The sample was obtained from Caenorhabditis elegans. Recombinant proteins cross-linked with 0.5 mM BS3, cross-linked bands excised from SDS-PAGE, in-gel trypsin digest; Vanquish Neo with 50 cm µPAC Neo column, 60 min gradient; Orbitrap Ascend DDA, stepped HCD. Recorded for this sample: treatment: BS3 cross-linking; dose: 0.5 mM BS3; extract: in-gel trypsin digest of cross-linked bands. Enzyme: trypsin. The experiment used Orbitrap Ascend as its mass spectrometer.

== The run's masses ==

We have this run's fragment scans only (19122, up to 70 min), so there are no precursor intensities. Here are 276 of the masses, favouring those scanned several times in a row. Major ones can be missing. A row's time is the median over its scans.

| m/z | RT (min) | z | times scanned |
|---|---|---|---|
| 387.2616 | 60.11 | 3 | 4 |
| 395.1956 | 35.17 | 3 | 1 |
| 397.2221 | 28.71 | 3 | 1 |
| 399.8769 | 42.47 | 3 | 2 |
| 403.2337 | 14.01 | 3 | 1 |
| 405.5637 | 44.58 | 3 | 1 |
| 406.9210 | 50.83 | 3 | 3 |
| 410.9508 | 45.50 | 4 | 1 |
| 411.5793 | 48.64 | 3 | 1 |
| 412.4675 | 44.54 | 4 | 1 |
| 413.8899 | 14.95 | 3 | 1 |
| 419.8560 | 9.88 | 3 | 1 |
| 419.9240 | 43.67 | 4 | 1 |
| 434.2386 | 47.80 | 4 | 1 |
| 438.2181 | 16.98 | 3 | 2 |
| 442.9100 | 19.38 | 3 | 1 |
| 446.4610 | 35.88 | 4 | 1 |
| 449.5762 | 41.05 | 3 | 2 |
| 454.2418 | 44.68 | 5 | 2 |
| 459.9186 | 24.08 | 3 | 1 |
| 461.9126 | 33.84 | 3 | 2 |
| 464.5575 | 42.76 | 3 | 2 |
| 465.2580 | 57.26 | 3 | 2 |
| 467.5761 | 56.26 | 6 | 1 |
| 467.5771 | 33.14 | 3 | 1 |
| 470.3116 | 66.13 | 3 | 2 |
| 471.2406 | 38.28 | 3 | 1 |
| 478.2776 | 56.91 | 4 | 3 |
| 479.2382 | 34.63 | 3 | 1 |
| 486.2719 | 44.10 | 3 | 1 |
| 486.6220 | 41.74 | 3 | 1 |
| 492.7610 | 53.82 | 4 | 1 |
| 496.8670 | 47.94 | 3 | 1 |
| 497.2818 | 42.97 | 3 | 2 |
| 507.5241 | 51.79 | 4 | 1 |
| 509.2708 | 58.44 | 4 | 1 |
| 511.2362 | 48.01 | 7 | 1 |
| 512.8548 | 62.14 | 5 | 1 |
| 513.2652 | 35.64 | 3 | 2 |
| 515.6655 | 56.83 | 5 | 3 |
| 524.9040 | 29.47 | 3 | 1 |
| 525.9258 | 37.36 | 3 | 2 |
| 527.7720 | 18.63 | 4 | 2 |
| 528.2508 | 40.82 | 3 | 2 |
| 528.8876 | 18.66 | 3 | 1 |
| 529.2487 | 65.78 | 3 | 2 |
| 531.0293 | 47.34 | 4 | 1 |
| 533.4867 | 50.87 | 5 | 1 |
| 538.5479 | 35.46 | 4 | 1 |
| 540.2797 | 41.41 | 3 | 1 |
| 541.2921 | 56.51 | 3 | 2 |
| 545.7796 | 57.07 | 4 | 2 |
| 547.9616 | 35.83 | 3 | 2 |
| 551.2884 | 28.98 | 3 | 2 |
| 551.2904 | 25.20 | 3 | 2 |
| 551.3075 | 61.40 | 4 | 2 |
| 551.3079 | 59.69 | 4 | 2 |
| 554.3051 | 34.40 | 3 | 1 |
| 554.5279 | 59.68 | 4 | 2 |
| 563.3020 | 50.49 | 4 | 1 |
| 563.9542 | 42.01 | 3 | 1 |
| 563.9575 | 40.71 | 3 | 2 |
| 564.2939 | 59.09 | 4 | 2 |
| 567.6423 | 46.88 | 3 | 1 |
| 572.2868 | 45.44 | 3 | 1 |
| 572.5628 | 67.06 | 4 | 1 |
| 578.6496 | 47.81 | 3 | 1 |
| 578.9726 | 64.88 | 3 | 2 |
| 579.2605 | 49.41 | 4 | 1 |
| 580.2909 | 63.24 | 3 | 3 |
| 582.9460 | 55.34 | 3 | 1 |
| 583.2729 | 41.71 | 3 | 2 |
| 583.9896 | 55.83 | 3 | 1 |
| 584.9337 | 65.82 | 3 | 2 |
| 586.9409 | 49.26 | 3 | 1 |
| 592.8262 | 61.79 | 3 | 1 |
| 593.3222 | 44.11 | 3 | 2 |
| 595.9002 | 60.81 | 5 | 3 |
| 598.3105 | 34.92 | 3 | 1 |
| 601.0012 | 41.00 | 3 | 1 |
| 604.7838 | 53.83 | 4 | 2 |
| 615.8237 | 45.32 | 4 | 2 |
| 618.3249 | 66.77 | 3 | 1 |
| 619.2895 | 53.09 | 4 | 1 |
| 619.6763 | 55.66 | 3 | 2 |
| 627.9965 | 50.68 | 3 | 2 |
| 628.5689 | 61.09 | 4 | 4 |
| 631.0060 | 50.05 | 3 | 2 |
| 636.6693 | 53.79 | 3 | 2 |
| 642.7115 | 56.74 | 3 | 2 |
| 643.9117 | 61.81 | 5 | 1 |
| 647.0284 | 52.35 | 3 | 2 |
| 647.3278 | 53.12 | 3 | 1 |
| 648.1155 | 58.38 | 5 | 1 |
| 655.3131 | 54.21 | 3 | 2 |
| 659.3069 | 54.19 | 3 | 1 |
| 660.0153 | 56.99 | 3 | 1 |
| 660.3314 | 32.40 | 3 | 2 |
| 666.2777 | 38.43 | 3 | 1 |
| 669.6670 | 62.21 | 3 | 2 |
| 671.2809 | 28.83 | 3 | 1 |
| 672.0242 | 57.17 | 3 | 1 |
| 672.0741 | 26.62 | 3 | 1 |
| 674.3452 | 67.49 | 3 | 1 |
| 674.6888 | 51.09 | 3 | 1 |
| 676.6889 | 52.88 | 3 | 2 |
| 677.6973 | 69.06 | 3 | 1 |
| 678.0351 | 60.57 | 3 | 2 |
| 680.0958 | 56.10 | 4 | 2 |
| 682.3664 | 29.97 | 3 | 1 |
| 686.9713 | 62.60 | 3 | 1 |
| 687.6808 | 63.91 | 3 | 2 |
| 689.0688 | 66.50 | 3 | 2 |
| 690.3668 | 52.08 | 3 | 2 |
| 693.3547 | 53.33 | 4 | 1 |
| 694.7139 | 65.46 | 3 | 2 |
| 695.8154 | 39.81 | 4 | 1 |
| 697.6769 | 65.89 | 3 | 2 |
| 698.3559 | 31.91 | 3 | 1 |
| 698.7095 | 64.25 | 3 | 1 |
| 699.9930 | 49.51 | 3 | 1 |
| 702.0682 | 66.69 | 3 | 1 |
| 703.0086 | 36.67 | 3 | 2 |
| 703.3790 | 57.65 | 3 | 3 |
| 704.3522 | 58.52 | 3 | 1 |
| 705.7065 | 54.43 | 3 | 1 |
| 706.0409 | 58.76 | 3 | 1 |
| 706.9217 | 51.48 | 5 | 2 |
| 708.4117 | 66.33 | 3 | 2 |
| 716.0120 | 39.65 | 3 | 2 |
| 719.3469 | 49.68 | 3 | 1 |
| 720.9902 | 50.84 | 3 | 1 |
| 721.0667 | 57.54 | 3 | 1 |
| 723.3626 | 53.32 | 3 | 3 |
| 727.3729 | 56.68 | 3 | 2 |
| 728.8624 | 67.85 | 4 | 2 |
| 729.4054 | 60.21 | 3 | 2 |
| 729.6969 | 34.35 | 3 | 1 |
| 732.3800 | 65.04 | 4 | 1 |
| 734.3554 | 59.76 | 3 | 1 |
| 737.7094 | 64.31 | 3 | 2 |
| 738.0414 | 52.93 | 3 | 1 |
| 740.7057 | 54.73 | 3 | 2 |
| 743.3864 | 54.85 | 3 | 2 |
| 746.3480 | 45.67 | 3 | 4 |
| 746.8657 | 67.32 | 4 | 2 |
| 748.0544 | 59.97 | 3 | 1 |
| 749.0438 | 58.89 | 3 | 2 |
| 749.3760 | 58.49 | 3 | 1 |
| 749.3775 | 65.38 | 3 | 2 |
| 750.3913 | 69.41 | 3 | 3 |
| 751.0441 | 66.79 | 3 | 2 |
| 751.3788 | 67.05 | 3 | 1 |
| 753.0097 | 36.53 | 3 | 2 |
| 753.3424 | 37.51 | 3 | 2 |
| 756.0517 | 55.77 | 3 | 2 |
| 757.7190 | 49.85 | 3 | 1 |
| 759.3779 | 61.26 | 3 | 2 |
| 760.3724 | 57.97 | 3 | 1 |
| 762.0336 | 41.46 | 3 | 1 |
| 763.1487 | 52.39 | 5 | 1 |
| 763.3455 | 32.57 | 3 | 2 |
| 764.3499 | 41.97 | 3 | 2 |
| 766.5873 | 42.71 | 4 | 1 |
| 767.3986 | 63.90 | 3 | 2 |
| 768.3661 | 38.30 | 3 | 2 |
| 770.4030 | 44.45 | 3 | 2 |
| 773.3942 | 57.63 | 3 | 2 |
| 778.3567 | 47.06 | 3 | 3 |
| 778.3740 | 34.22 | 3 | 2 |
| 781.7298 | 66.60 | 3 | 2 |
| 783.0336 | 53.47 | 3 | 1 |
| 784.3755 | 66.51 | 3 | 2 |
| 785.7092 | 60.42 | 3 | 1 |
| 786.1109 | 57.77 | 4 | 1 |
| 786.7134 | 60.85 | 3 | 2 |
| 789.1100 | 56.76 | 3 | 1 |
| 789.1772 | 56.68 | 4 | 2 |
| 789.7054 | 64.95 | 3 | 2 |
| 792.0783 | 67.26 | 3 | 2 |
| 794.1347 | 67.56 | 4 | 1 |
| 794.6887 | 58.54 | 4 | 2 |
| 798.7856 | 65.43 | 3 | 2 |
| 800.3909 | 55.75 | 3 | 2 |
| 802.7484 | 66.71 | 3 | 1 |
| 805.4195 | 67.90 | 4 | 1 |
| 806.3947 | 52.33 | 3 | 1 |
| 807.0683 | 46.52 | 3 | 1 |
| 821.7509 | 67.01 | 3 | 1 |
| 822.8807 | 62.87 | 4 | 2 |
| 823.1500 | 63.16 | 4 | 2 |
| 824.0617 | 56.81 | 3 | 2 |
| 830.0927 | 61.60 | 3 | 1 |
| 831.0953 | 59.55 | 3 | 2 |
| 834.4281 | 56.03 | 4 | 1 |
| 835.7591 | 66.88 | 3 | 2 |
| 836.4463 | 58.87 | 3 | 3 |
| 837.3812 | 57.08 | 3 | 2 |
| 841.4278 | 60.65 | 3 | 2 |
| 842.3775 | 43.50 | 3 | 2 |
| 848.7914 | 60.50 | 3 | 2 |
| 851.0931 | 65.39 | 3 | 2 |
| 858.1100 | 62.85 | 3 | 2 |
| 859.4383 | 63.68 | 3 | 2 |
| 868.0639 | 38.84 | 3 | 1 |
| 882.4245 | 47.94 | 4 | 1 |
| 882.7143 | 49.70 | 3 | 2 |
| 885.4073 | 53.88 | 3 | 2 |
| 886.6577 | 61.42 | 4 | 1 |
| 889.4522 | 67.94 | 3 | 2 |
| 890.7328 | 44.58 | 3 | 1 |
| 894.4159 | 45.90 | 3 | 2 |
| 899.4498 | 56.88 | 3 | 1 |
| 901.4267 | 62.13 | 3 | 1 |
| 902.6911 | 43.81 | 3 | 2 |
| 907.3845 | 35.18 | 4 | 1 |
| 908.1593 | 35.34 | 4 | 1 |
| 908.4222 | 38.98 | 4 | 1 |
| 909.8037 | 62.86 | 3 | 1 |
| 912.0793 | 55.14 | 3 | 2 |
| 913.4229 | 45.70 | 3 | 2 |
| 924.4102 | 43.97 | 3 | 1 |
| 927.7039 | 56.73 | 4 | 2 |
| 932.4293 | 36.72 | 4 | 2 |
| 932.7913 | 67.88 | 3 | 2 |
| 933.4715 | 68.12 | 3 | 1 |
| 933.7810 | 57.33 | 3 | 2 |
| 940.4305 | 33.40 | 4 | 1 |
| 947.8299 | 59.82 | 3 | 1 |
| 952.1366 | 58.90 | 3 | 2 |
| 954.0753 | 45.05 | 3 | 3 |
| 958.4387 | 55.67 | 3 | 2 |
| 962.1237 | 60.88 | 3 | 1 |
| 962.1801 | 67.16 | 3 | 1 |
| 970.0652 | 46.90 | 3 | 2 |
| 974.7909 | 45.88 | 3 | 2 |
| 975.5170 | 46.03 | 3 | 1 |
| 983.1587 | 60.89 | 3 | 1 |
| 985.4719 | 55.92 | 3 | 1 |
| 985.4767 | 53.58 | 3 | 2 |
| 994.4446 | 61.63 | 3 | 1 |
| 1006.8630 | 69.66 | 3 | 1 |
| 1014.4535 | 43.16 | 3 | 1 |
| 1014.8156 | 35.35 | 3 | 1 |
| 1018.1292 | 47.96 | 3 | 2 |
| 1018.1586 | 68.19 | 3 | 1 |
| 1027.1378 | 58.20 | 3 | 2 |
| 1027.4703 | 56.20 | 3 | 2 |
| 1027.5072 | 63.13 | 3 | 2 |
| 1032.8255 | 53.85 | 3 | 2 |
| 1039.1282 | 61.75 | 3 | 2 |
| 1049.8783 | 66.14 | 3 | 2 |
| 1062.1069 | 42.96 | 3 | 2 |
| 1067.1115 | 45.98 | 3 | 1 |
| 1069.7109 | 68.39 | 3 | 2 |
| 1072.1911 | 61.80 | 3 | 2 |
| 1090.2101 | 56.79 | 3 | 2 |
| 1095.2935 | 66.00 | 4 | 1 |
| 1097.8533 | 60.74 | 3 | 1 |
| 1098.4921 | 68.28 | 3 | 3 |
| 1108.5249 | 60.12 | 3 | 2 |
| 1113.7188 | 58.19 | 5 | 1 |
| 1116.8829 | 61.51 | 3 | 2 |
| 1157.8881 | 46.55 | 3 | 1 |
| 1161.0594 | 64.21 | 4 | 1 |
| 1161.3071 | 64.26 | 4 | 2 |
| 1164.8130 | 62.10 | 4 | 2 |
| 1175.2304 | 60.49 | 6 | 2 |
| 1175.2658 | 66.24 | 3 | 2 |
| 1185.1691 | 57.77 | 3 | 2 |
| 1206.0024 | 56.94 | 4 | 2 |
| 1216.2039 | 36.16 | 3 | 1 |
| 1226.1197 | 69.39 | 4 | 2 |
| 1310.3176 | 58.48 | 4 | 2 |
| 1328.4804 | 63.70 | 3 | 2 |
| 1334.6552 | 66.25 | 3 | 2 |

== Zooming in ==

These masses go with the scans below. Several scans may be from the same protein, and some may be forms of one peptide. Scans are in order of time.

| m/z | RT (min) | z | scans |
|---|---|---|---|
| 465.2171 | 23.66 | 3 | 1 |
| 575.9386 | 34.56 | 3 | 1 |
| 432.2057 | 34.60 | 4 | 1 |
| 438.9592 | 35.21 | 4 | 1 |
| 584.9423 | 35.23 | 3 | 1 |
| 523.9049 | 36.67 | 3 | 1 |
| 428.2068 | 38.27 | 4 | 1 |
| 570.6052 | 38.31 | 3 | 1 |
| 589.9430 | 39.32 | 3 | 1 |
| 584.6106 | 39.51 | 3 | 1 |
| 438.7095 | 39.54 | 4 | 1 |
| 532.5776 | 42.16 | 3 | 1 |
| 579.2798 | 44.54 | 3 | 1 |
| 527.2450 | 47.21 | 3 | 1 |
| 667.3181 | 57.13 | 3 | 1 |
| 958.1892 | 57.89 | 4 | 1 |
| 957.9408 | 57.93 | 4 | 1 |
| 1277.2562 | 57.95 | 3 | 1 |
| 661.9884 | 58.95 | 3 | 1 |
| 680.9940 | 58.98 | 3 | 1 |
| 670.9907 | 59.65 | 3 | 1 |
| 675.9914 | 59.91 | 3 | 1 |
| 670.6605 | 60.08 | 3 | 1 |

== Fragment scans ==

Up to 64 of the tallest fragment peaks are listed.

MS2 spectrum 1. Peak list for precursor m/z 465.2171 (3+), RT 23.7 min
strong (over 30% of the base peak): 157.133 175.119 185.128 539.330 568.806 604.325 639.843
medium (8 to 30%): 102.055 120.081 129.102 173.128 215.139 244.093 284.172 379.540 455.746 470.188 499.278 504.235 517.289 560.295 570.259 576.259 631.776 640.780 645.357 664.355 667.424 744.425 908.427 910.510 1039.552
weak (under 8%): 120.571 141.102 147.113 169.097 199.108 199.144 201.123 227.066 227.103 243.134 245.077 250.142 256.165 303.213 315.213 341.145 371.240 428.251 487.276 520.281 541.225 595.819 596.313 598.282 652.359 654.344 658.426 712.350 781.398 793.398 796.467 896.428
Matches: unassigned

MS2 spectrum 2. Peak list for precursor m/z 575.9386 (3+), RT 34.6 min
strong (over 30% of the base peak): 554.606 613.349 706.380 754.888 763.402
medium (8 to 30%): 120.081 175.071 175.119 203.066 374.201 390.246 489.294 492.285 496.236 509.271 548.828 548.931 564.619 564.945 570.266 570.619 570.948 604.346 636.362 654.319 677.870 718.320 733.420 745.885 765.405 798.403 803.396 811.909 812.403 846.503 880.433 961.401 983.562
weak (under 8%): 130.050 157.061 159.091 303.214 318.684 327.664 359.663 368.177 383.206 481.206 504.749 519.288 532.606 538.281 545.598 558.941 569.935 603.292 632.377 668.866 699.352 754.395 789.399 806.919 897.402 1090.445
Matches:
1. M[+15.9949]GRIEDQDEFWKR, probability 99%
Protein: Condensin complex subunit dpy-26 (dpy-26, G5EGE9)
Annotated peaks: 175.12 = y1 | 303.21 = y2 | 489.29 = y3 | 636.36 = y4 | 318.68 = y4^2+ | 765.41 = y5 | 383.21 = y5^2+ | 880.43 = y6 | 504.75 = y7^2+ | 603.29 = b5 | 718.32 = b6 | 359.66 = b6^2+ | 961.40 = b8 | 481.21 = b8^2+ | 1090.45 = b9 | 374.20 = y5-H2O^2+ | 496.24 = y7-NH3^2+ | 654.32 = b6-CH4SO | 897.40 = b8-CH4SO | 554.61 = parent-CH4SO^3+ | 569.94 = parent-H2O^3+ | 570.27 = parent-NH3^3+ | 120.08 = immonium F | 159.09 = immonium W
Probable co-eluting peptide: DSNGEEIHLTLESRK (3+), giving 203.07 = b2 | 390.25 = y3 | 519.29 = y4 | 632.38 = y5 | 733.42 = y6 | 846.50 = y7 | 983.56 = y8

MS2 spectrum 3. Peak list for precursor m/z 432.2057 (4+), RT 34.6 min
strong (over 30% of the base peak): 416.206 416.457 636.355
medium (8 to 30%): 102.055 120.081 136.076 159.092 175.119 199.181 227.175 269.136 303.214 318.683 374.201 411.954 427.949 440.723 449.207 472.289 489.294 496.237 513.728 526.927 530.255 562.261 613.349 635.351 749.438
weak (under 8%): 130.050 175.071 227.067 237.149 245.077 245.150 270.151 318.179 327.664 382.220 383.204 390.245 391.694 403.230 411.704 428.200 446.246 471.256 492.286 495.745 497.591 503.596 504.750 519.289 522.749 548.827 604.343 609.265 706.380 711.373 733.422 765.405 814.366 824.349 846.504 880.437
The same neutral mass as scan 2, in a different charge state and at about the same time. The peaks in common include that scan's y2, y3, y4, y4^2+, y5, y5^2+, y6 and y7^2+.
Matches:
1. M[+15.9949]GRIEDQDEFWKR, probability 99%
Protein: Condensin complex subunit dpy-26 (dpy-26, G5EGE9)
Annotated peaks: 175.12 = y1 | 303.21 = y2 | 489.29 = y3 | 245.15 = y3^2+ | 636.36 = y4 | 318.68 = y4^2+ | 765.41 = y5 | 383.20 = y5^2+ | 880.44 = y6 | 440.72 = y6^2+ | 504.75 = y7^2+ | 562.26 = y8^2+ | 526.93 = y12^3+ | 374.20 = y5-H2O^2+ | 495.75 = y7-H2O^2+ | 496.24 = y7-NH3^2+ | 416.21 = parent-CH4SO^4+ | 427.95 = parent-NH3^4+ | 102.06 = immonium E | 120.08 = immonium F | 159.09 = immonium W | 416.46 = parent-CH4SO^4+ 13C | 428.20 = parent-NH3^4+ 13C
Probable co-eluting peptide: DSNGEEIHLTLESRK (4+), giving 390.25 = y3 | 519.29 = y4 | 733.42 = y6 | 846.50 = y7

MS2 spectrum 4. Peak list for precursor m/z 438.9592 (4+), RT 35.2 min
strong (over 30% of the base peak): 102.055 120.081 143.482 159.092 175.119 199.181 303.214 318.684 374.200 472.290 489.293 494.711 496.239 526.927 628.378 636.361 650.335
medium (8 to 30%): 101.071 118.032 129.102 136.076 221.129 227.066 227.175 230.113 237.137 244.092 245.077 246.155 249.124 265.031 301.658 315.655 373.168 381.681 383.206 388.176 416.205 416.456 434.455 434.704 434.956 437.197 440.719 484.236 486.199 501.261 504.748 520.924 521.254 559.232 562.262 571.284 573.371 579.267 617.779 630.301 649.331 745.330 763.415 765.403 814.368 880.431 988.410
Against scan 2, the neutral mass is about 27.01 Da heavier. Shared peaks include that scan's y2, y3, y4, y4^2+, y5, y5^2+, y6 and y7^2+. Moved by the same mass, divided by the ion's charge: scan 2's b5 to 630.30, b6 to 745.33, b6^2+ to 373.17, b8 to 988.41, b8^2+ to 494.71.
Matches:
1. [+43.0058]-MGRIEDQDEFWKR, probability 55%
Protein: Condensin complex subunit dpy-26 (dpy-26, G5EGE9), if the peptide is right
Annotated peaks: 175.12 = y1 | 303.21 = y2 | 489.29 = y3 | 636.36 = y4 | 318.68 = y4^2+ | 765.40 = y5 | 383.21 = y5^2+ | 880.43 = y6 | 440.72 = y6^2+ | 504.75 = y7^2+ | 562.26 = y8^2+ | 526.93 = y12^3+ | 388.18 = b3 | 501.26 = b4 | 630.30 = b5 | 315.66 = b5^2+ | 745.33 = b6 | 373.17 = b6^2+ | 437.20 = b7^2+ | 988.41 = b8 | 494.71 = b8^2+ | 559.23 = b9^2+ | 374.20 = y5-H2O^2+ | 496.24 = y7-NH3^2+ | 617.78 = y9-H2O^2+ | 484.24 = b4-NH3 | 486.20 = b8-NH3^2+ | 434.46 = parent-H2O^4+ | 434.70 = parent-NH3^4+ | 227.07 = internal-ED-H2O | 244.09 = internal-DQ | 245.08 = internal-ED | 101.07 = immonium Q | 102.06 = immonium E | 120.08 = immonium F | 159.09 = immonium W | 434.96 = parent-NH3^4+ 13C

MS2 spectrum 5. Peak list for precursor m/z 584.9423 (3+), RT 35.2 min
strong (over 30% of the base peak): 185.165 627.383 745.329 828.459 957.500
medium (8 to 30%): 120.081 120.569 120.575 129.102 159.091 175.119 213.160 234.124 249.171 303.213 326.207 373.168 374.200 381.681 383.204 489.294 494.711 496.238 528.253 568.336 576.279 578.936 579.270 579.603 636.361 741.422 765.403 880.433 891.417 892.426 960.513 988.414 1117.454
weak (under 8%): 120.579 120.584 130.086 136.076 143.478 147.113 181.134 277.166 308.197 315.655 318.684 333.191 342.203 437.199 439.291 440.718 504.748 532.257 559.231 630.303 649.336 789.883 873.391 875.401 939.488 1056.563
Against scan 2, this peptide measures about 27.01 Da heavier. Shared peaks include scan 2's y2, y3, y4, y4^2+, y5, y5^2+, y6 and y7^2+. Shifted by that mass, divided by the ion's charge: scan 2's b5 to 630.30, b6 to 745.33, b6^2+ to 373.17, b8 to 988.41, b8^2+ to 494.71.
Matches:
1. [+43.0058]-MGRIEDQDEFWKR, probability 55%
Protein: Condensin complex subunit dpy-26 (dpy-26, G5EGE9), if the peptide is right
Annotated peaks: 175.12 = y1 | 303.21 = y2 | 489.29 = y3 | 636.36 = y4 | 318.68 = y4^2+ | 765.40 = y5 | 383.20 = y5^2+ | 880.43 = y6 | 440.72 = y6^2+ | 504.75 = y7^2+ | 789.88 = y12^2+ | 630.30 = b5 | 315.66 = b5^2+ | 745.33 = b6 | 373.17 = b6^2+ | 873.39 = b7 | 437.20 = b7^2+ | 988.41 = b8 | 494.71 = b8^2+ | 1117.45 = b9 | 559.23 = b9^2+ | 374.20 = y5-H2O^2+ | 496.24 = y7-NH3^2+ | 578.94 = parent-H2O^3+ | 579.27 = parent-NH3^3+ | 120.08 = immonium F | 159.09 = immonium W | 579.60 = parent-NH3^3+ 13C

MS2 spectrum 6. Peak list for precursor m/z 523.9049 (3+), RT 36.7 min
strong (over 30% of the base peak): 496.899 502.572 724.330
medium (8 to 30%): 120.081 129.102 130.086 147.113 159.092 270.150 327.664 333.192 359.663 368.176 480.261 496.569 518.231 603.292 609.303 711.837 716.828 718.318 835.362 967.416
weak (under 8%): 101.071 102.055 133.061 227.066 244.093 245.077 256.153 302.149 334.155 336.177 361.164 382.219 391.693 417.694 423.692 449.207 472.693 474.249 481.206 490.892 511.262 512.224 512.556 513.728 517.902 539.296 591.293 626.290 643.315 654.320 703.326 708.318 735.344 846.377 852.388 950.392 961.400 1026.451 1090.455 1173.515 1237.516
Compared with scan 3, this peptide measures about 156.10 Da lighter. Moved by the same mass: scan 3's y2 to 147.11 (y1 here), y3 to 333.19 (y2 here), y4 to 480.26 (y3 here), y5 to 609.30 (y4 here), y6 to 724.33 (y5 here).
Matches:
1. M[+15.9949]GRIEDQDEFWK, probability 99%
Protein: Condensin complex subunit dpy-26 (dpy-26, G5EGE9)
Annotated peaks: 147.11 = y1 | 333.19 = y2 | 480.26 = y3 | 609.30 = y4 | 724.33 = y5 | 852.39 = y6 | 967.42 = y7 | 711.84 = y11^2+ | 361.16 = b3 | 474.25 = b4 | 603.29 = b5 | 302.15 = b5^2+ | 718.32 = b6 | 359.66 = b6^2+ | 846.38 = b7 | 423.69 = b7^2+ | 961.40 = b8 | 481.21 = b8^2+ | 1090.46 = b9 | 1237.52 = b10 | 129.10 = y1-H2O | 130.09 = y1-NH3 | 591.29 = y4-H2O | 835.36 = y6-NH3 | 417.69 = y6-H2O^2+ | 950.39 = y7-NH3 | 703.33 = y11-NH3^2+ | 539.30 = b5-CH4SO | 654.32 = b6-CH4SO | 472.69 = b8-NH3^2+ | 1026.45 = b9-CH4SO | 1173.52 = b10-CH4SO | 502.57 = parent-CH4SO^3+ | 517.90 = parent-H2O^3+ | 518.23 = parent-NH3^3+ | 227.07 = internal-ED-H2O | 244.09 = internal-DQ | 245.08 = internal-ED | 334.16 = internal-FW | 101.07 = immonium Q | 102.06 = immonium E | 120.08 = immonium F | 159.09 = immonium W

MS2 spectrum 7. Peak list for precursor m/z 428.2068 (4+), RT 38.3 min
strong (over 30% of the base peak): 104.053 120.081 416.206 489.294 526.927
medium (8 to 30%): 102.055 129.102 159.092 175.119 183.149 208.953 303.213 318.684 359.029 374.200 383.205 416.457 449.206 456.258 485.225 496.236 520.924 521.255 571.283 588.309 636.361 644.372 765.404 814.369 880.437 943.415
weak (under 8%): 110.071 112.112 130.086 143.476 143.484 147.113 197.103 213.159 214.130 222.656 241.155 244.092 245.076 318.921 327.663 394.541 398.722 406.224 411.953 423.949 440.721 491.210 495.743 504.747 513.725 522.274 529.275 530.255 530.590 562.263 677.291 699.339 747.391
Relative to scan 3, the neutral mass is about 16.00 Da lighter. Shared peaks include scan 3's y4^2+, y5, y5^2+, y6, y6^2+, y7^2+, y8^2+ and y12^3+.
Matches:
1. MGRIEDQDEFWKR, probability 99%
Protein: Condensin complex subunit dpy-26 (dpy-26, G5EGE9)
Annotated peaks: 175.12 = y1 | 303.21 = y2 | 489.29 = y3 | 636.36 = y4 | 318.68 = y4^2+ | 765.40 = y5 | 383.21 = y5^2+ | 880.44 = y6 | 440.72 = y6^2+ | 504.75 = y7^2+ | 562.26 = y8^2+ | 526.93 = y12^3+ | 747.39 = y5-H2O | 374.20 = y5-H2O^2+ | 495.74 = y7-H2O^2+ | 496.24 = y7-NH3^2+ | 423.95 = parent-NH3^4+ | 214.13 = internal-GR | 244.09 = internal-DQ | 245.08 = internal-ED | 456.26 = internal-GRIE | 102.06 = immonium E | 104.05 = immonium M | 120.08 = immonium F | 159.09 = immonium W

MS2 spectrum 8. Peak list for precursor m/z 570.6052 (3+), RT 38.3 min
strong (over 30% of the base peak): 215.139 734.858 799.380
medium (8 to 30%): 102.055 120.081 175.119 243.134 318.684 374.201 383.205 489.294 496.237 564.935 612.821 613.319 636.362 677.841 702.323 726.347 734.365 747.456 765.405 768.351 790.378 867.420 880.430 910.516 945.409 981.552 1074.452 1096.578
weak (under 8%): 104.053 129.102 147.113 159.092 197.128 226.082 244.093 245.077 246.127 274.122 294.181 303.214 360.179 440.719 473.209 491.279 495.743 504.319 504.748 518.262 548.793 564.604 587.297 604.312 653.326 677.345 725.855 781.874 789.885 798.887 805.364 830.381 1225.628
The same neutral mass as scan 7, in a different charge state and at about the same time. The peaks in common include that scan's y3, y4, y4^2+, y5, y5^2+, y6, y6^2+ and y7^2+.
Matches:
1. MGRIEDQDEFWKR, probability 99%
Protein: Condensin complex subunit dpy-26 (dpy-26, G5EGE9)
Annotated peaks: 175.12 = y1 | 303.21 = y2 | 489.29 = y3 | 636.36 = y4 | 318.68 = y4^2+ | 765.41 = y5 | 383.21 = y5^2+ | 880.43 = y6 | 440.72 = y6^2+ | 504.75 = y7^2+ | 789.89 = y12^2+ | 587.30 = b5 | 702.32 = b6 | 830.38 = b7 | 945.41 = b8 | 473.21 = b8^2+ | 1074.45 = b9 | 768.35 = b12^2+ | 374.20 = y5-H2O^2+ | 495.74 = y7-H2O^2+ | 496.24 = y7-NH3^2+ | 564.60 = parent-H2O^3+ | 564.94 = parent-NH3^3+ | 102.06 = immonium E | 104.05 = immonium M | 120.08 = immonium F | 159.09 = immonium W
Probable co-eluting peptide: LENEQDAYSRPLFK (3+), giving 147.11 = y1 | 243.13 = b2 | 294.18 = y2 | 504.32 = y4 | 747.46 = y6 | 910.52 = y7 | 981.55 = y8 | 1096.58 = y9

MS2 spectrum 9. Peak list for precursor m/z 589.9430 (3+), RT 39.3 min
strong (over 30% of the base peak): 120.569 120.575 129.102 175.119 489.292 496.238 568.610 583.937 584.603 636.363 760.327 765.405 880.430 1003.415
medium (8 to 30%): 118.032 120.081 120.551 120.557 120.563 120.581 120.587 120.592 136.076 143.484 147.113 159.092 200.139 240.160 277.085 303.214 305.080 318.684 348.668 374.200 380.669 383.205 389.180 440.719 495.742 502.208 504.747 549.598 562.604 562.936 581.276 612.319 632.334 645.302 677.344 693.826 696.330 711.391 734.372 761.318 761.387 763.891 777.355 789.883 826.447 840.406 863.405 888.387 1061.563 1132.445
Against scan 2, the neutral mass is about 42.01 Da heavier. Recurring here: scan 2's y2, y3, y4, y4^2+, y5, y5^2+, y6 and y7^2+. Moved by the same mass, divided by the ion's charge: that scan's b5 to 645.30, b6 to 760.33, b6^2+ to 380.67, b8 to 1003.42, b8^2+ to 502.21.
Matches:
1. [+42.0106]-M[+15.9949]GRIEDQDEFWKR, probability 70%
Protein: Condensin complex subunit dpy-26 (dpy-26, G5EGE9), if the peptide is right
Annotated peaks: 175.12 = y1 | 303.21 = y2 | 489.29 = y3 | 636.36 = y4 | 318.68 = y4^2+ | 765.41 = y5 | 383.21 = y5^2+ | 880.43 = y6 | 440.72 = y6^2+ | 504.75 = y7^2+ | 789.88 = y12^2+ | 645.30 = b5 | 760.33 = b6 | 380.67 = b6^2+ | 888.39 = b7 | 1003.42 = b8 | 502.21 = b8^2+ | 1132.45 = b9 | 374.20 = y5-H2O^2+ | 863.41 = y6-NH3 | 495.74 = y7-H2O^2+ | 496.24 = y7-NH3^2+ | 696.33 = b6-CH4SO | 568.61 = parent-CH4SO^3+ | 583.94 = parent-H2O^3+ | 120.08 = immonium F | 159.09 = immonium W

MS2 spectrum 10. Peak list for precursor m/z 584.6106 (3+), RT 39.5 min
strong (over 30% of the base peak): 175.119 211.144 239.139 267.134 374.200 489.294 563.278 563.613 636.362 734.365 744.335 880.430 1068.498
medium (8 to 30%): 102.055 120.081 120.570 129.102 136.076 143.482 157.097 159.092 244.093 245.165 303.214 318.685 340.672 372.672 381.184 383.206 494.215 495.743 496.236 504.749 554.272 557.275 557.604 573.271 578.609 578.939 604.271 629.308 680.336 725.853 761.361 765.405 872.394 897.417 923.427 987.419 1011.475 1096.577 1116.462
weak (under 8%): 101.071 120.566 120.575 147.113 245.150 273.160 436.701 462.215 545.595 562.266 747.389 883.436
Matches:
1. [+26.0157]-M[+15.9949]GRIEDQDEFWKR, probability 35%
Protein: Condensin complex subunit dpy-26 (dpy-26, G5EGE9), if the peptide is right
Annotated peaks: 175.12 = y1 | 303.21 = y2 | 489.29 = y3 | 245.15 = y3^2+ | 636.36 = y4 | 318.69 = y4^2+ | 765.41 = y5 | 383.21 = y5^2+ | 880.43 = y6 | 504.75 = y7^2+ | 562.27 = y8^2+ | 629.31 = b5 | 744.34 = b6 | 372.67 = b6^2+ | 872.39 = b7 | 436.70 = b7^2+ | 987.42 = b8 | 494.22 = b8^2+ | 1116.46 = b9 | 747.39 = y5-H2O | 374.20 = y5-H2O^2+ | 495.74 = y7-H2O^2+ | 496.24 = y7-NH3^2+ | 680.34 = b6-CH4SO | 923.43 = b8-CH4SO | 563.28 = parent-CH4SO^3+ | 578.61 = parent-H2O^3+ | 578.94 = parent-NH3^3+ | 244.09 = internal-DQ | 101.07 = immonium Q | 102.06 = immonium E | 120.08 = immonium F | 159.09 = immonium W | 563.61 = parent-CH4SO^3+ 13C

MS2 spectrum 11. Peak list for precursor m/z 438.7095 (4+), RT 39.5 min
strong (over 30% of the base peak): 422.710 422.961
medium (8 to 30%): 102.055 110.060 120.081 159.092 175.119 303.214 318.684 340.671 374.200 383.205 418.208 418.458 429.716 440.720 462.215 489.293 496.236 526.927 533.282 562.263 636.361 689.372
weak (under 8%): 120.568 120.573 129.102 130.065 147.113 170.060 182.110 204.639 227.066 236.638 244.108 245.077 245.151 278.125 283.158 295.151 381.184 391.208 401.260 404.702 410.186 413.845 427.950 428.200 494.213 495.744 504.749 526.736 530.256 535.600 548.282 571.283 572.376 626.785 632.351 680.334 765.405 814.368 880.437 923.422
Compared with scan 7, the neutral mass is about 42.01 Da heavier. Recurring here: that scan's y4^2+, y5, y5^2+, y6, y6^2+, y7^2+, y8^2+ and y12^3+.
Matches:
1. [+42.0106]-MGRIEDQDEFWKR, probability 80%
Protein: Condensin complex subunit dpy-26 (dpy-26, G5EGE9), if the peptide is right
Annotated peaks: 175.12 = y1 | 303.21 = y2 | 489.29 = y3 | 245.15 = y3^2+ | 636.36 = y4 | 318.68 = y4^2+ | 765.41 = y5 | 383.21 = y5^2+ | 880.44 = y6 | 440.72 = y6^2+ | 504.75 = y7^2+ | 562.26 = y8^2+ | 626.79 = y9^2+ | 526.93 = y12^3+ | 494.21 = b8^2+ | 236.64 = y3-NH3^2+ | 374.20 = y5-H2O^2+ | 495.74 = y7-H2O^2+ | 496.24 = y7-NH3^2+ | 102.06 = immonium E | 120.08 = immonium F | 159.09 = immonium W

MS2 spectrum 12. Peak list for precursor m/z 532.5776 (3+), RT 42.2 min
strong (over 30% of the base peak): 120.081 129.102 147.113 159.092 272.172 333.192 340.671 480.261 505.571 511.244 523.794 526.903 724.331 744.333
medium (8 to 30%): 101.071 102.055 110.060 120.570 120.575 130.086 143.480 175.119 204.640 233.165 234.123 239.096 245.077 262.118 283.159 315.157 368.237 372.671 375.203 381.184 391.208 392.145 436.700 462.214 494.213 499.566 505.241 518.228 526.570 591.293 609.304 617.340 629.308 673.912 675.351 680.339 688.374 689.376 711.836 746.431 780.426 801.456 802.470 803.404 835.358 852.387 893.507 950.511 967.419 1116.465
Relative to scan 6, the neutral mass is about 26.02 Da heavier. Recurring here: that scan's y1, y2, y3, y4, y5, y6, y7 and y11^2+. Moved by the same mass, divided by the ion's charge: scan 6's b5 to 629.31, b5^2+ to 315.16, b6 to 744.33, b6^2+ to 372.67, b7^2+ to 436.70.
Matches:
1. [+42.0106]-MGRIEDQDEFWK, probability 75%
Protein: Condensin complex subunit dpy-26 (dpy-26, G5EGE9), if the peptide is right
Annotated peaks: 147.11 = y1 | 333.19 = y2 | 480.26 = y3 | 609.30 = y4 | 724.33 = y5 | 852.39 = y6 | 967.42 = y7 | 711.84 = y11^2+ | 629.31 = b5 | 315.16 = b5^2+ | 744.33 = b6 | 372.67 = b6^2+ | 436.70 = b7^2+ | 494.21 = b8^2+ | 1116.47 = b9 | 129.10 = y1-H2O | 130.09 = y1-NH3 | 591.29 = y4-H2O | 835.36 = y6-NH3 | 526.57 = parent-H2O^3+ | 526.90 = parent-NH3^3+ | 245.08 = internal-ED | 392.15 = internal-DEF | 101.07 = immonium Q | 102.06 = immonium E | 120.08 = immonium F | 159.09 = immonium W

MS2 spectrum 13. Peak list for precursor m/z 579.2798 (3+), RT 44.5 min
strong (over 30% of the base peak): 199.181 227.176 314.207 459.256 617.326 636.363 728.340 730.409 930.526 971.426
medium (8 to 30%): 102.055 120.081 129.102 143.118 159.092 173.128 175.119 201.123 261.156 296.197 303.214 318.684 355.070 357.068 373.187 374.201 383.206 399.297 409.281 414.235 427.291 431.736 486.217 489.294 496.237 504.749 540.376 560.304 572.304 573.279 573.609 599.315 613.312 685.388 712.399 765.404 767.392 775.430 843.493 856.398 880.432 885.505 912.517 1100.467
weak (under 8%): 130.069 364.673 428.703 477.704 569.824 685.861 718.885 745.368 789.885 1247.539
Relative to scan 7, this peptide measures about 26.02 Da heavier. Shared peaks include that scan's y2, y3, y4, y4^2+, y5, y5^2+, y6 and y7^2+.
Matches:
1. [+26.0157]-MGRIEDQDEFWKR, probability 55%
Protein: Condensin complex subunit dpy-26 (dpy-26, G5EGE9), if the peptide is right
Annotated peaks: 175.12 = y1 | 303.21 = y2 | 489.29 = y3 | 636.36 = y4 | 318.68 = y4^2+ | 765.40 = y5 | 383.21 = y5^2+ | 880.43 = y6 | 504.75 = y7^2+ | 789.89 = y12^2+ | 613.31 = b5 | 728.34 = b6 | 364.67 = b6^2+ | 856.40 = b7 | 428.70 = b7^2+ | 971.43 = b8 | 486.22 = b8^2+ | 1100.47 = b9 | 1247.54 = b10 | 374.20 = y5-H2O^2+ | 496.24 = y7-NH3^2+ | 477.70 = b8-NH3^2+ | 130.07 = a1 | 573.28 = parent-H2O^3+ | 573.61 = parent-NH3^3+ | 102.06 = immonium E | 120.08 = immonium F | 159.09 = immonium W

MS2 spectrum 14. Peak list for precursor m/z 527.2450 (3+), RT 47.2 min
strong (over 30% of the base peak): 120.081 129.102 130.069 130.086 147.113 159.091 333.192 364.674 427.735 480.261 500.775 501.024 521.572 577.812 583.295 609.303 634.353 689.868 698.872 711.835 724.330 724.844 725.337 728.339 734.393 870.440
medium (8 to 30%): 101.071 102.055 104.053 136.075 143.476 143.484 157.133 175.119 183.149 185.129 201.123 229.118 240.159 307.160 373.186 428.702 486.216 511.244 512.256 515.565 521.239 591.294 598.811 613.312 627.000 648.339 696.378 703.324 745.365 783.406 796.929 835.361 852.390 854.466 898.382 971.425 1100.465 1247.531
Matches:
1. [+26.0157]-MGRIEDQDEFWK, probability 40%
Protein: Condensin complex subunit dpy-26 (dpy-26, G5EGE9), if the peptide is right
Annotated peaks: 147.11 = y1 | 333.19 = y2 | 480.26 = y3 | 609.30 = y4 | 724.33 = y5 | 852.39 = y6 | 711.84 = y11^2+ | 613.31 = b5 | 307.16 = b5^2+ | 728.34 = b6 | 364.67 = b6^2+ | 428.70 = b7^2+ | 971.43 = b8 | 486.22 = b8^2+ | 1100.47 = b9 | 1247.53 = b10 | 129.10 = y1-H2O | 130.09 = y1-NH3 | 591.29 = y4-H2O | 835.36 = y6-NH3 | 703.32 = y11-NH3^2+ | 130.07 = a1 | 521.24 = parent-H2O^3+ | 521.57 = parent-NH3^3+ | 101.07 = immonium Q | 102.06 = immonium E | 104.05 = immonium M | 120.08 = immonium F | 159.09 = immonium W

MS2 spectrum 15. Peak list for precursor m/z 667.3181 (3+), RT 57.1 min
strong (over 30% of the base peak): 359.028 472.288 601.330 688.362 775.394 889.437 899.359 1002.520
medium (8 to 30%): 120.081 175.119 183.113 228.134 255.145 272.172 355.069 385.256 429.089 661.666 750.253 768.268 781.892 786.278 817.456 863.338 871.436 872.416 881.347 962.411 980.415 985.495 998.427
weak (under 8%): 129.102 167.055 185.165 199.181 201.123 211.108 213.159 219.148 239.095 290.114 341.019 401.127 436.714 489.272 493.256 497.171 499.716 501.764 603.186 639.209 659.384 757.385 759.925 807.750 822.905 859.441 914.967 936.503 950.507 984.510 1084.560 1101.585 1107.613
Matches:
1. SW[+15.9949]M[+15.9949]SDFIVLNSSESLPR, probability 75%
Protein: Condensin complex subunit dpy-26 (dpy-26, G5EGE9), if the peptide is right
Annotated peaks: 175.12 = y1 | 272.17 = y2 | 385.26 = y3 | 472.29 = y4 | 601.33 = y5 | 688.36 = y6 | 775.39 = y7 | 889.44 = y8 | 1002.52 = y9 | 501.76 = y9^2+ | 1101.59 = y10 | 290.11 = b2 | 639.21 = b5 | 786.28 = b6 | 899.36 = b7 | 998.43 = b8 | 255.15 = y2-NH3 | 228.13 = y4-NH3^2+ | 757.39 = y7-H2O | 872.42 = y8-NH3 | 436.71 = y8-NH3^2+ | 984.51 = y9-H2O | 985.50 = y9-NH3 | 493.26 = y9-NH3^2+ | 1084.56 = y10-NH3 | 768.27 = b6-H2O | 881.35 = b7-H2O | 980.42 = b8-H2O | 183.11 = internal-SL-H2O | 185.17 = internal-IV-CO | 201.12 = internal-SL | 213.16 = internal-IV | 497.17 = internal-M[+15.9949]SDF | 120.08 = immonium F

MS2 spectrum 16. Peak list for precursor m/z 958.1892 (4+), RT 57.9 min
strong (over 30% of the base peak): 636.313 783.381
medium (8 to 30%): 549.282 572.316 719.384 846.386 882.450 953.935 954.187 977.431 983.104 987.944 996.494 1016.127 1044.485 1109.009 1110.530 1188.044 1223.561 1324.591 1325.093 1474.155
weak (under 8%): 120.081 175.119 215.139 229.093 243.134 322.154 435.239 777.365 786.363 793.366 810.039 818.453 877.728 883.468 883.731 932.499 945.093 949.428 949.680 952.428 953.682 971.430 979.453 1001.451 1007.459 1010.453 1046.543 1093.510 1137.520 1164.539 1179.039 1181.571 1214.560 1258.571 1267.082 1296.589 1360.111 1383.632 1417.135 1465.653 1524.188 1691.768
Matches:
1. IEDQDEFWKRTQDPDAIEGTASDANNVFSNLM[+15.9949]R selected as M+1, probability 99%
Protein: Condensin complex subunit dpy-26 (dpy-26, G5EGE9)
Annotated peaks: 175.12 = y1 | 322.15 = y2 | 435.24 = y3 | 549.28 = y4 | 636.31 = y5 | 783.38 = y6 | 882.45 = y7 | 996.49 = y8 | 1110.53 = y9 | 1181.57 = y10 | 1296.59 = y11 | 1383.63 = y12 | 243.13 = b2 | 1691.77 = b13 | 846.39 = b13^2+ | 952.43 = b15^2+ | 987.94 = b16^2+ | 1044.49 = b17^2+ | 1109.01 = b18^2+ | 1137.52 = b19^2+ | 1188.04 = b20^2+ | 1223.56 = b21^2+ | 1267.08 = b22^2+ | 1324.59 = b23^2+ | 1360.11 = b24^2+ | 1417.14 = b25^2+ | 945.09 = b25^3+ | 1474.16 = b26^2+ | 983.10 = b26^3+ | 1016.13 = b27^3+ | 572.32 = y5-CH4SO | 719.38 = y6-CH4SO | 818.45 = y7-CH4SO | 932.50 = y8-CH4SO | 1046.54 = y9-CH4SO | 1093.51 = y9-NH3 | 1164.54 = y10-NH3 | 1179.04 = b20-H2O^2+ | 1214.56 = b21-H2O^2+ | 1258.57 = b22-NH3^2+ | 215.14 = a2 | 953.68 = parent-NH3^4+ | 229.09 = internal-NN | 120.08 = immonium F | 953.94 = parent-NH3^4+ 13C | 954.19 = parent-NH3^4+ 13C2 | 1325.09 = b23^2+ 13C

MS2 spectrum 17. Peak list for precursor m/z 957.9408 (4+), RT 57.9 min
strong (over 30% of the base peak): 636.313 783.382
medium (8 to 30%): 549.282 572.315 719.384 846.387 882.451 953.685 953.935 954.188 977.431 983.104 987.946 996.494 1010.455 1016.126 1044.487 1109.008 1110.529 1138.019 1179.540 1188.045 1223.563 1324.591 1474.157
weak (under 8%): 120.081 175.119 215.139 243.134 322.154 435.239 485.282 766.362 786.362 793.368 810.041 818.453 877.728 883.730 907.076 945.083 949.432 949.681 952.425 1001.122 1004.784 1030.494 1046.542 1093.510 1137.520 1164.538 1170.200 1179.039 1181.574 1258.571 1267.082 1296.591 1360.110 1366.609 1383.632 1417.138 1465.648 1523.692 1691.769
Matches:
1. IEDQDEFWKRTQDPDAIEGTASDANNVFSNLM[+15.9949]R, probability 99%
Protein: Condensin complex subunit dpy-26 (dpy-26, G5EGE9)
Annotated peaks: 175.12 = y1 | 322.15 = y2 | 435.24 = y3 | 549.28 = y4 | 636.31 = y5 | 783.38 = y6 | 882.45 = y7 | 996.49 = y8 | 1110.53 = y9 | 1181.57 = y10 | 1296.59 = y11 | 1383.63 = y12 | 243.13 = b2 | 1691.77 = b13 | 846.39 = b13^2+ | 952.43 = b15^2+ | 987.95 = b16^2+ | 1044.49 = b17^2+ | 1109.01 = b18^2+ | 1137.52 = b19^2+ | 1188.05 = b20^2+ | 1223.56 = b21^2+ | 1267.08 = b22^2+ | 1324.59 = b23^2+ | 1360.11 = b24^2+ | 907.08 = b24^3+ | 1417.14 = b25^2+ | 945.08 = b25^3+ | 1474.16 = b26^2+ | 983.10 = b26^3+ | 1523.69 = b27^2+ | 1016.13 = b27^3+ | 485.28 = y4-CH4SO | 572.32 = y5-CH4SO | 719.38 = y6-CH4SO | 766.36 = y6-NH3 | 818.45 = y7-CH4SO | 1046.54 = y9-CH4SO | 1093.51 = y9-NH3 | 1164.54 = y10-NH3 | 1366.61 = y12-NH3 | 1179.04 = b20-H2O^2+ | 1179.54 = b20-NH3^2+ | 1258.57 = b22-NH3^2+ | 1465.65 = b26-NH3^2+ | 215.14 = a2 | 953.69 = parent-NH3^4+ | 120.08 = immonium F | 953.94 = parent-NH3^4+ 13C | 954.19 = parent-NH3^4+ 13C2 | 1138.02 = b19^2+ 13C

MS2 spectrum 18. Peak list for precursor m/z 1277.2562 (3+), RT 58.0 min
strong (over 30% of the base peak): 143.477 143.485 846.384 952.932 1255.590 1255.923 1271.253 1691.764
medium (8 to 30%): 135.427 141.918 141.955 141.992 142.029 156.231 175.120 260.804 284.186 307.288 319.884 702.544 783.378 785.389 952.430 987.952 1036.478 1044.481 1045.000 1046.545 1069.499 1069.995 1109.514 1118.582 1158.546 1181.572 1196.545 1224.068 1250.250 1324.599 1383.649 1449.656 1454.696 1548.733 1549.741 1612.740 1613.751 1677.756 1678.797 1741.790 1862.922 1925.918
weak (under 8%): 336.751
Matches:
1. IEDQDEFWKRTQDPDAIEGTASDANNVFSNLM[+15.9949]R selected as M+1, probability 90%
Protein: Condensin complex subunit dpy-26 (dpy-26, G5EGE9)
Annotated peaks: 175.12 = y1 | 783.38 = y6 | 1181.57 = y10 | 1383.65 = y12 | 1454.70 = y13 | 1612.74 = y15 | 1741.79 = y16 | 1925.92 = y18 | 1069.50 = y20^2+ | 1691.76 = b13 | 846.38 = b13^2+ | 952.43 = b15^2+ | 987.95 = b16^2+ | 1044.48 = b17^2+ | 1324.60 = b23^2+ | 1046.55 = y9-CH4SO | 1255.59 = parent-CH4SO^3+ | 1271.25 = parent-NH3^3+ | 952.93 = b15^2+ 13C | 1070.00 = y20^2+ 13C | 1255.92 = parent-CH4SO^3+ 13C | 1613.75 = y15 13C

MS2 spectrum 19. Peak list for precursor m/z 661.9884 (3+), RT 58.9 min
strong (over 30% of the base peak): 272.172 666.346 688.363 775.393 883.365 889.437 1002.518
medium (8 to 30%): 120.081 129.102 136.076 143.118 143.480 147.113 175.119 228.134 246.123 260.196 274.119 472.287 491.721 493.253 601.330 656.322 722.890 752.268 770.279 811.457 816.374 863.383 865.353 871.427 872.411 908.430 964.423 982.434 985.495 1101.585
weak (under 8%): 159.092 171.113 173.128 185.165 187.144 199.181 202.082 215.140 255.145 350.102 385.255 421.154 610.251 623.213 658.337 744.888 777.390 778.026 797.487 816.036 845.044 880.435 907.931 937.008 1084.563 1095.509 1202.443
Matches:
1. SWM[+15.9949]SDFIVLNSSESLPR, probability 99%
Protein: Condensin complex subunit dpy-26 (dpy-26, G5EGE9)
Annotated peaks: 175.12 = y1 | 272.17 = y2 | 385.26 = y3 | 472.29 = y4 | 601.33 = y5 | 688.36 = y6 | 775.39 = y7 | 889.44 = y8 | 1002.52 = y9 | 1101.59 = y10 | 274.12 = b2 | 421.15 = b3 | 623.21 = b5 | 770.28 = b6 | 883.37 = b7 | 982.43 = b8 | 1095.51 = b9 | 255.15 = y2-NH3 | 228.13 = y4-NH3^2+ | 871.43 = y8-H2O | 872.41 = y8-NH3 | 985.50 = y9-NH3 | 493.25 = y9-NH3^2+ | 1084.56 = y10-NH3 | 752.27 = b6-H2O | 865.35 = b7-H2O | 964.42 = b8-H2O | 246.12 = a2 | 202.08 = internal-NS | 350.10 = internal-M[+15.9949]SD | 120.08 = immonium F | 159.09 = immonium W

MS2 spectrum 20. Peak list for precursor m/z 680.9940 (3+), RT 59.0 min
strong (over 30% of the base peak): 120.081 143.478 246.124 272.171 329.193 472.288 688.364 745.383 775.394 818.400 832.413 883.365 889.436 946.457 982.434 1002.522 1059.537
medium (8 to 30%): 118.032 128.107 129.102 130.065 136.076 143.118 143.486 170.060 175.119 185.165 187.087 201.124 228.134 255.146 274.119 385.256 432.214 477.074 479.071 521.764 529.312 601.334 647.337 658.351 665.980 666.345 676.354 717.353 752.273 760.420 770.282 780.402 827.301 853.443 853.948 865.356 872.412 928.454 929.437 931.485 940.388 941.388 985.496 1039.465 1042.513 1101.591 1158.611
Against scan 19, this peptide measures about 57.02 Da heavier. The peaks in common include scan 19's b2, b6, b7, b8, y1, y2, y3 and y4. Moved by the same mass: that scan's y5 to 658.35, y6 to 745.38, y7 to 832.41, y8 to 946.46, y9 to 1059.54.
Matches:
1. SWM[+15.9949]SDFIVLNSSE[+57.0215]SLPR, probability 70%
Protein: Condensin complex subunit dpy-26 (dpy-26, G5EGE9), if the peptide is right
Annotated peaks: 175.12 = y1 | 272.17 = y2 | 385.26 = y3 | 472.29 = y4 | 658.35 = y5 | 745.38 = y6 | 832.41 = y7 | 946.46 = y8 | 1059.54 = y9 | 1158.61 = y10 | 274.12 = b2 | 770.28 = b6 | 883.37 = b7 | 982.43 = b8 | 255.15 = y2-NH3 | 228.13 = y4-NH3^2+ | 928.45 = y8-H2O | 929.44 = y8-NH3 | 1042.51 = y9-NH3 | 521.76 = y9-NH3^2+ | 752.27 = b6-H2O | 865.36 = b7-H2O | 246.12 = a2 | 201.12 = internal-SL | 120.08 = immonium F

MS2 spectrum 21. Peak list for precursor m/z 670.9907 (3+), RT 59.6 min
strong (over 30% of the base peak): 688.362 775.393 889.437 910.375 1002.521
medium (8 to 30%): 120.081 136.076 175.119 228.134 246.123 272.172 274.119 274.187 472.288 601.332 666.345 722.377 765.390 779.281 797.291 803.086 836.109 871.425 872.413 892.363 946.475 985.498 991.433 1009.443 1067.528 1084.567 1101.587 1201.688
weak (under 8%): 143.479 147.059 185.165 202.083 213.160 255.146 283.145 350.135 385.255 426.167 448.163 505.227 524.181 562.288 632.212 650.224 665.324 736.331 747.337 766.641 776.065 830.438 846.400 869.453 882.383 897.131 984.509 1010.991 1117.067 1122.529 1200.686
Matches: no reliable match

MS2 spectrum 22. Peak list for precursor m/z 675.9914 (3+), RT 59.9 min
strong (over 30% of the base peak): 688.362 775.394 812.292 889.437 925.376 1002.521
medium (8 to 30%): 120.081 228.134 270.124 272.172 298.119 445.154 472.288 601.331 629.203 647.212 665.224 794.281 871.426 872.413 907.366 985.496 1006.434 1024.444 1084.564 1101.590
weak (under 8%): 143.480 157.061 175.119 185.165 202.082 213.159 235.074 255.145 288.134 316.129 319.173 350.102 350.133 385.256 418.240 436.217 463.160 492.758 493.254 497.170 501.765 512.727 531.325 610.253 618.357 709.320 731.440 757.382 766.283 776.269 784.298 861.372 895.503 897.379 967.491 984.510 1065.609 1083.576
Relative to scan 19, this peptide measures about 42.01 Da heavier. Shared peaks include that scan's y3, y4, y5, y6, y7, y8, y9 and y10. Moved by the same mass: that scan's b2 to 316.13, b3 to 463.16, b5 to 665.22, b6 to 812.29, b7 to 925.38.
Matches:
1. [+42.0106]-SWM[+15.9949]SDFIVLNSSESLPR, probability 85%
Protein: Condensin complex subunit dpy-26 (dpy-26, G5EGE9)
Annotated peaks: 175.12 = y1 | 272.17 = y2 | 385.26 = y3 | 472.29 = y4 | 601.33 = y5 | 688.36 = y6 | 775.39 = y7 | 889.44 = y8 | 1002.52 = y9 | 501.77 = y9^2+ | 1101.59 = y10 | 316.13 = b2 | 463.16 = b3 | 665.22 = b5 | 812.29 = b6 | 925.38 = b7 | 1024.44 = b8 | 255.15 = y2-NH3 | 228.13 = y4-NH3^2+ | 757.38 = y7-H2O | 871.43 = y8-H2O | 872.41 = y8-NH3 | 436.22 = y8-H2O^2+ | 984.51 = y9-H2O | 985.50 = y9-NH3 | 492.76 = y9-H2O^2+ | 493.25 = y9-NH3^2+ | 1083.58 = y10-H2O | 1084.56 = y10-NH3 | 298.12 = b2-H2O | 445.15 = b3-H2O | 647.21 = b5-H2O | 794.28 = b6-H2O | 861.37 = b7-CH4SO | 907.37 = b7-H2O | 1006.43 = b8-H2O | 288.13 = a2 | 784.30 = a6 | 897.38 = a7 | 185.17 = internal-IV-CO | 202.08 = internal-NS | 213.16 = internal-IV | 235.07 = internal-M[+15.9949]S | 350.10 = internal-M[+15.9949]SD | 350.13 = internal-SDF | 497.17 = internal-M[+15.9949]SDF | 120.08 = immonium F

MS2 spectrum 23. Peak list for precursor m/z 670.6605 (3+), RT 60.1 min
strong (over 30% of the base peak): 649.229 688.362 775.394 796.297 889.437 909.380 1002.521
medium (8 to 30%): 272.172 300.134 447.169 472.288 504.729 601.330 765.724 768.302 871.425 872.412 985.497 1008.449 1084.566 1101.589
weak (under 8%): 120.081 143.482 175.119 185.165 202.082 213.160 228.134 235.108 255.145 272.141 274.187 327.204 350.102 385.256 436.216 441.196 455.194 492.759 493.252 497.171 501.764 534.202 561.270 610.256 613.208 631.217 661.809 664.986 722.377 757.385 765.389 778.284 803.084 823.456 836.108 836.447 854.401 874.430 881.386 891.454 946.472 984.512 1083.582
Compared with scan 19, the neutral mass is about 26.02 Da heavier. Shared peaks include that scan's y3, y4, y5, y6, y7, y8, y9 and y10. Moved by the same mass: that scan's b2 to 300.13, b3 to 447.17, b5 to 649.23, b6 to 796.30, b7 to 909.38.
Matches:
1. [+26.0157]-SWM[+15.9949]SDFIVLNSSESLPR, probability 80%
Protein: Condensin complex subunit dpy-26 (dpy-26, G5EGE9), if the peptide is right
Annotated peaks: 175.12 = y1 | 272.17 = y2 | 385.26 = y3 | 472.29 = y4 | 601.33 = y5 | 688.36 = y6 | 775.39 = y7 | 889.44 = y8 | 1002.52 = y9 | 501.76 = y9^2+ | 1101.59 = y10 | 300.13 = b2 | 447.17 = b3 | 534.20 = b4 | 649.23 = b5 | 796.30 = b6 | 909.38 = b7 | 1008.45 = b8 | 255.15 = y2-NH3 | 228.13 = y4-NH3^2+ | 757.39 = y7-H2O | 871.43 = y8-H2O | 872.41 = y8-NH3 | 436.22 = y8-H2O^2+ | 984.51 = y9-H2O | 985.50 = y9-NH3 | 492.76 = y9-H2O^2+ | 493.25 = y9-NH3^2+ | 1083.58 = y10-H2O | 1084.57 = y10-NH3 | 631.22 = b5-H2O | 778.28 = b6-H2O | 272.14 = a2 | 768.30 = a6 | 881.39 = a7 | 664.99 = parent-NH3^3+ | 185.17 = internal-IV-CO | 202.08 = internal-NS | 213.16 = internal-IV | 327.20 = internal-VLN | 350.10 = internal-M[+15.9949]SD | 497.17 = internal-M[+15.9949]SDF | 120.08 = immonium F

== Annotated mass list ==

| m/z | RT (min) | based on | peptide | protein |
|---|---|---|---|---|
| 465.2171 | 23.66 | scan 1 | not assigned | - |
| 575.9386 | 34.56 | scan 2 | M[+15.9949]GRIEDQDEFWKR | dpy-26 |
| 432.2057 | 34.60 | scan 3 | M[+15.9949]GRIEDQDEFWKR | dpy-26 |
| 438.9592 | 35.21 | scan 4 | [+43.0058]-MGRIEDQDEFWKR (uncertain) | dpy-26, if the peptide is right |
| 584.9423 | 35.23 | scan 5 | [+43.0058]-MGRIEDQDEFWKR (uncertain) | dpy-26, if the peptide is right |
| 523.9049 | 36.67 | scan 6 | M[+15.9949]GRIEDQDEFWK | dpy-26 |
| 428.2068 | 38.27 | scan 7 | MGRIEDQDEFWKR | dpy-26 |
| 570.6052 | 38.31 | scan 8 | MGRIEDQDEFWKR | dpy-26 |
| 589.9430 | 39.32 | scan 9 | [+42.0106]-M[+15.9949]GRIEDQDEFWKR (uncertain) | dpy-26, if the peptide is right |
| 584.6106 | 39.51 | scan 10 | [+26.0157]-M[+15.9949]GRIEDQDEFWKR (only a guess) | dpy-26, if the peptide is right |
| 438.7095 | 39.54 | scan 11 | [+42.0106]-MGRIEDQDEFWKR (uncertain) | dpy-26, if the peptide is right |
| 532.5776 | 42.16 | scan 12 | [+42.0106]-MGRIEDQDEFWK (uncertain) | dpy-26, if the peptide is right |
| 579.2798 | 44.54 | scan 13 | [+26.0157]-MGRIEDQDEFWKR (uncertain) | dpy-26, if the peptide is right |
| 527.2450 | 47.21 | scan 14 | [+26.0157]-MGRIEDQDEFWK (only a guess) | dpy-26, if the peptide is right |
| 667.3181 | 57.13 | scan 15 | SW[+15.9949]M[+15.9949]SDFIVLNSSESLPR (uncertain) | dpy-26, if the peptide is right |
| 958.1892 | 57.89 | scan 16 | IEDQDEFWKRTQDPDAIEGTASDANNVFSNLM[+15.9949]R selected as M+1 | dpy-26 |
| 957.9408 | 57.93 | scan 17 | IEDQDEFWKRTQDPDAIEGTASDANNVFSNLM[+15.9949]R | dpy-26 |
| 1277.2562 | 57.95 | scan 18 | IEDQDEFWKRTQDPDAIEGTASDANNVFSNLM[+15.9949]R selected as M+1 | dpy-26 |
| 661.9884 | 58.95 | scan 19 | SWM[+15.9949]SDFIVLNSSESLPR | dpy-26 |
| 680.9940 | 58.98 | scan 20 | SWM[+15.9949]SDFIVLNSSE[+57.0215]SLPR (uncertain) | dpy-26, if the peptide is right |
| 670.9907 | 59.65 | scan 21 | not assigned | - |
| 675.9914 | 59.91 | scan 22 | [+42.0106]-SWM[+15.9949]SDFIVLNSSESLPR | dpy-26 |
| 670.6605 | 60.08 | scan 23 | [+26.0157]-SWM[+15.9949]SDFIVLNSSESLPR (uncertain) | dpy-26, if the peptide is right |

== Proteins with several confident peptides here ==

- Scans 2, 3, 6, 7, 8, 16, 17, 18, 19 and 22: 4 peptides of Condensin complex subunit dpy-26 (dpy-26, G5EGE9). These scans cover residues 1175-1191 and 1195-1230 of its 1263 residues. Scans 4, 5, 9, 10, 11, 12, 13, 14, 15, 20 and 23 may belong here too.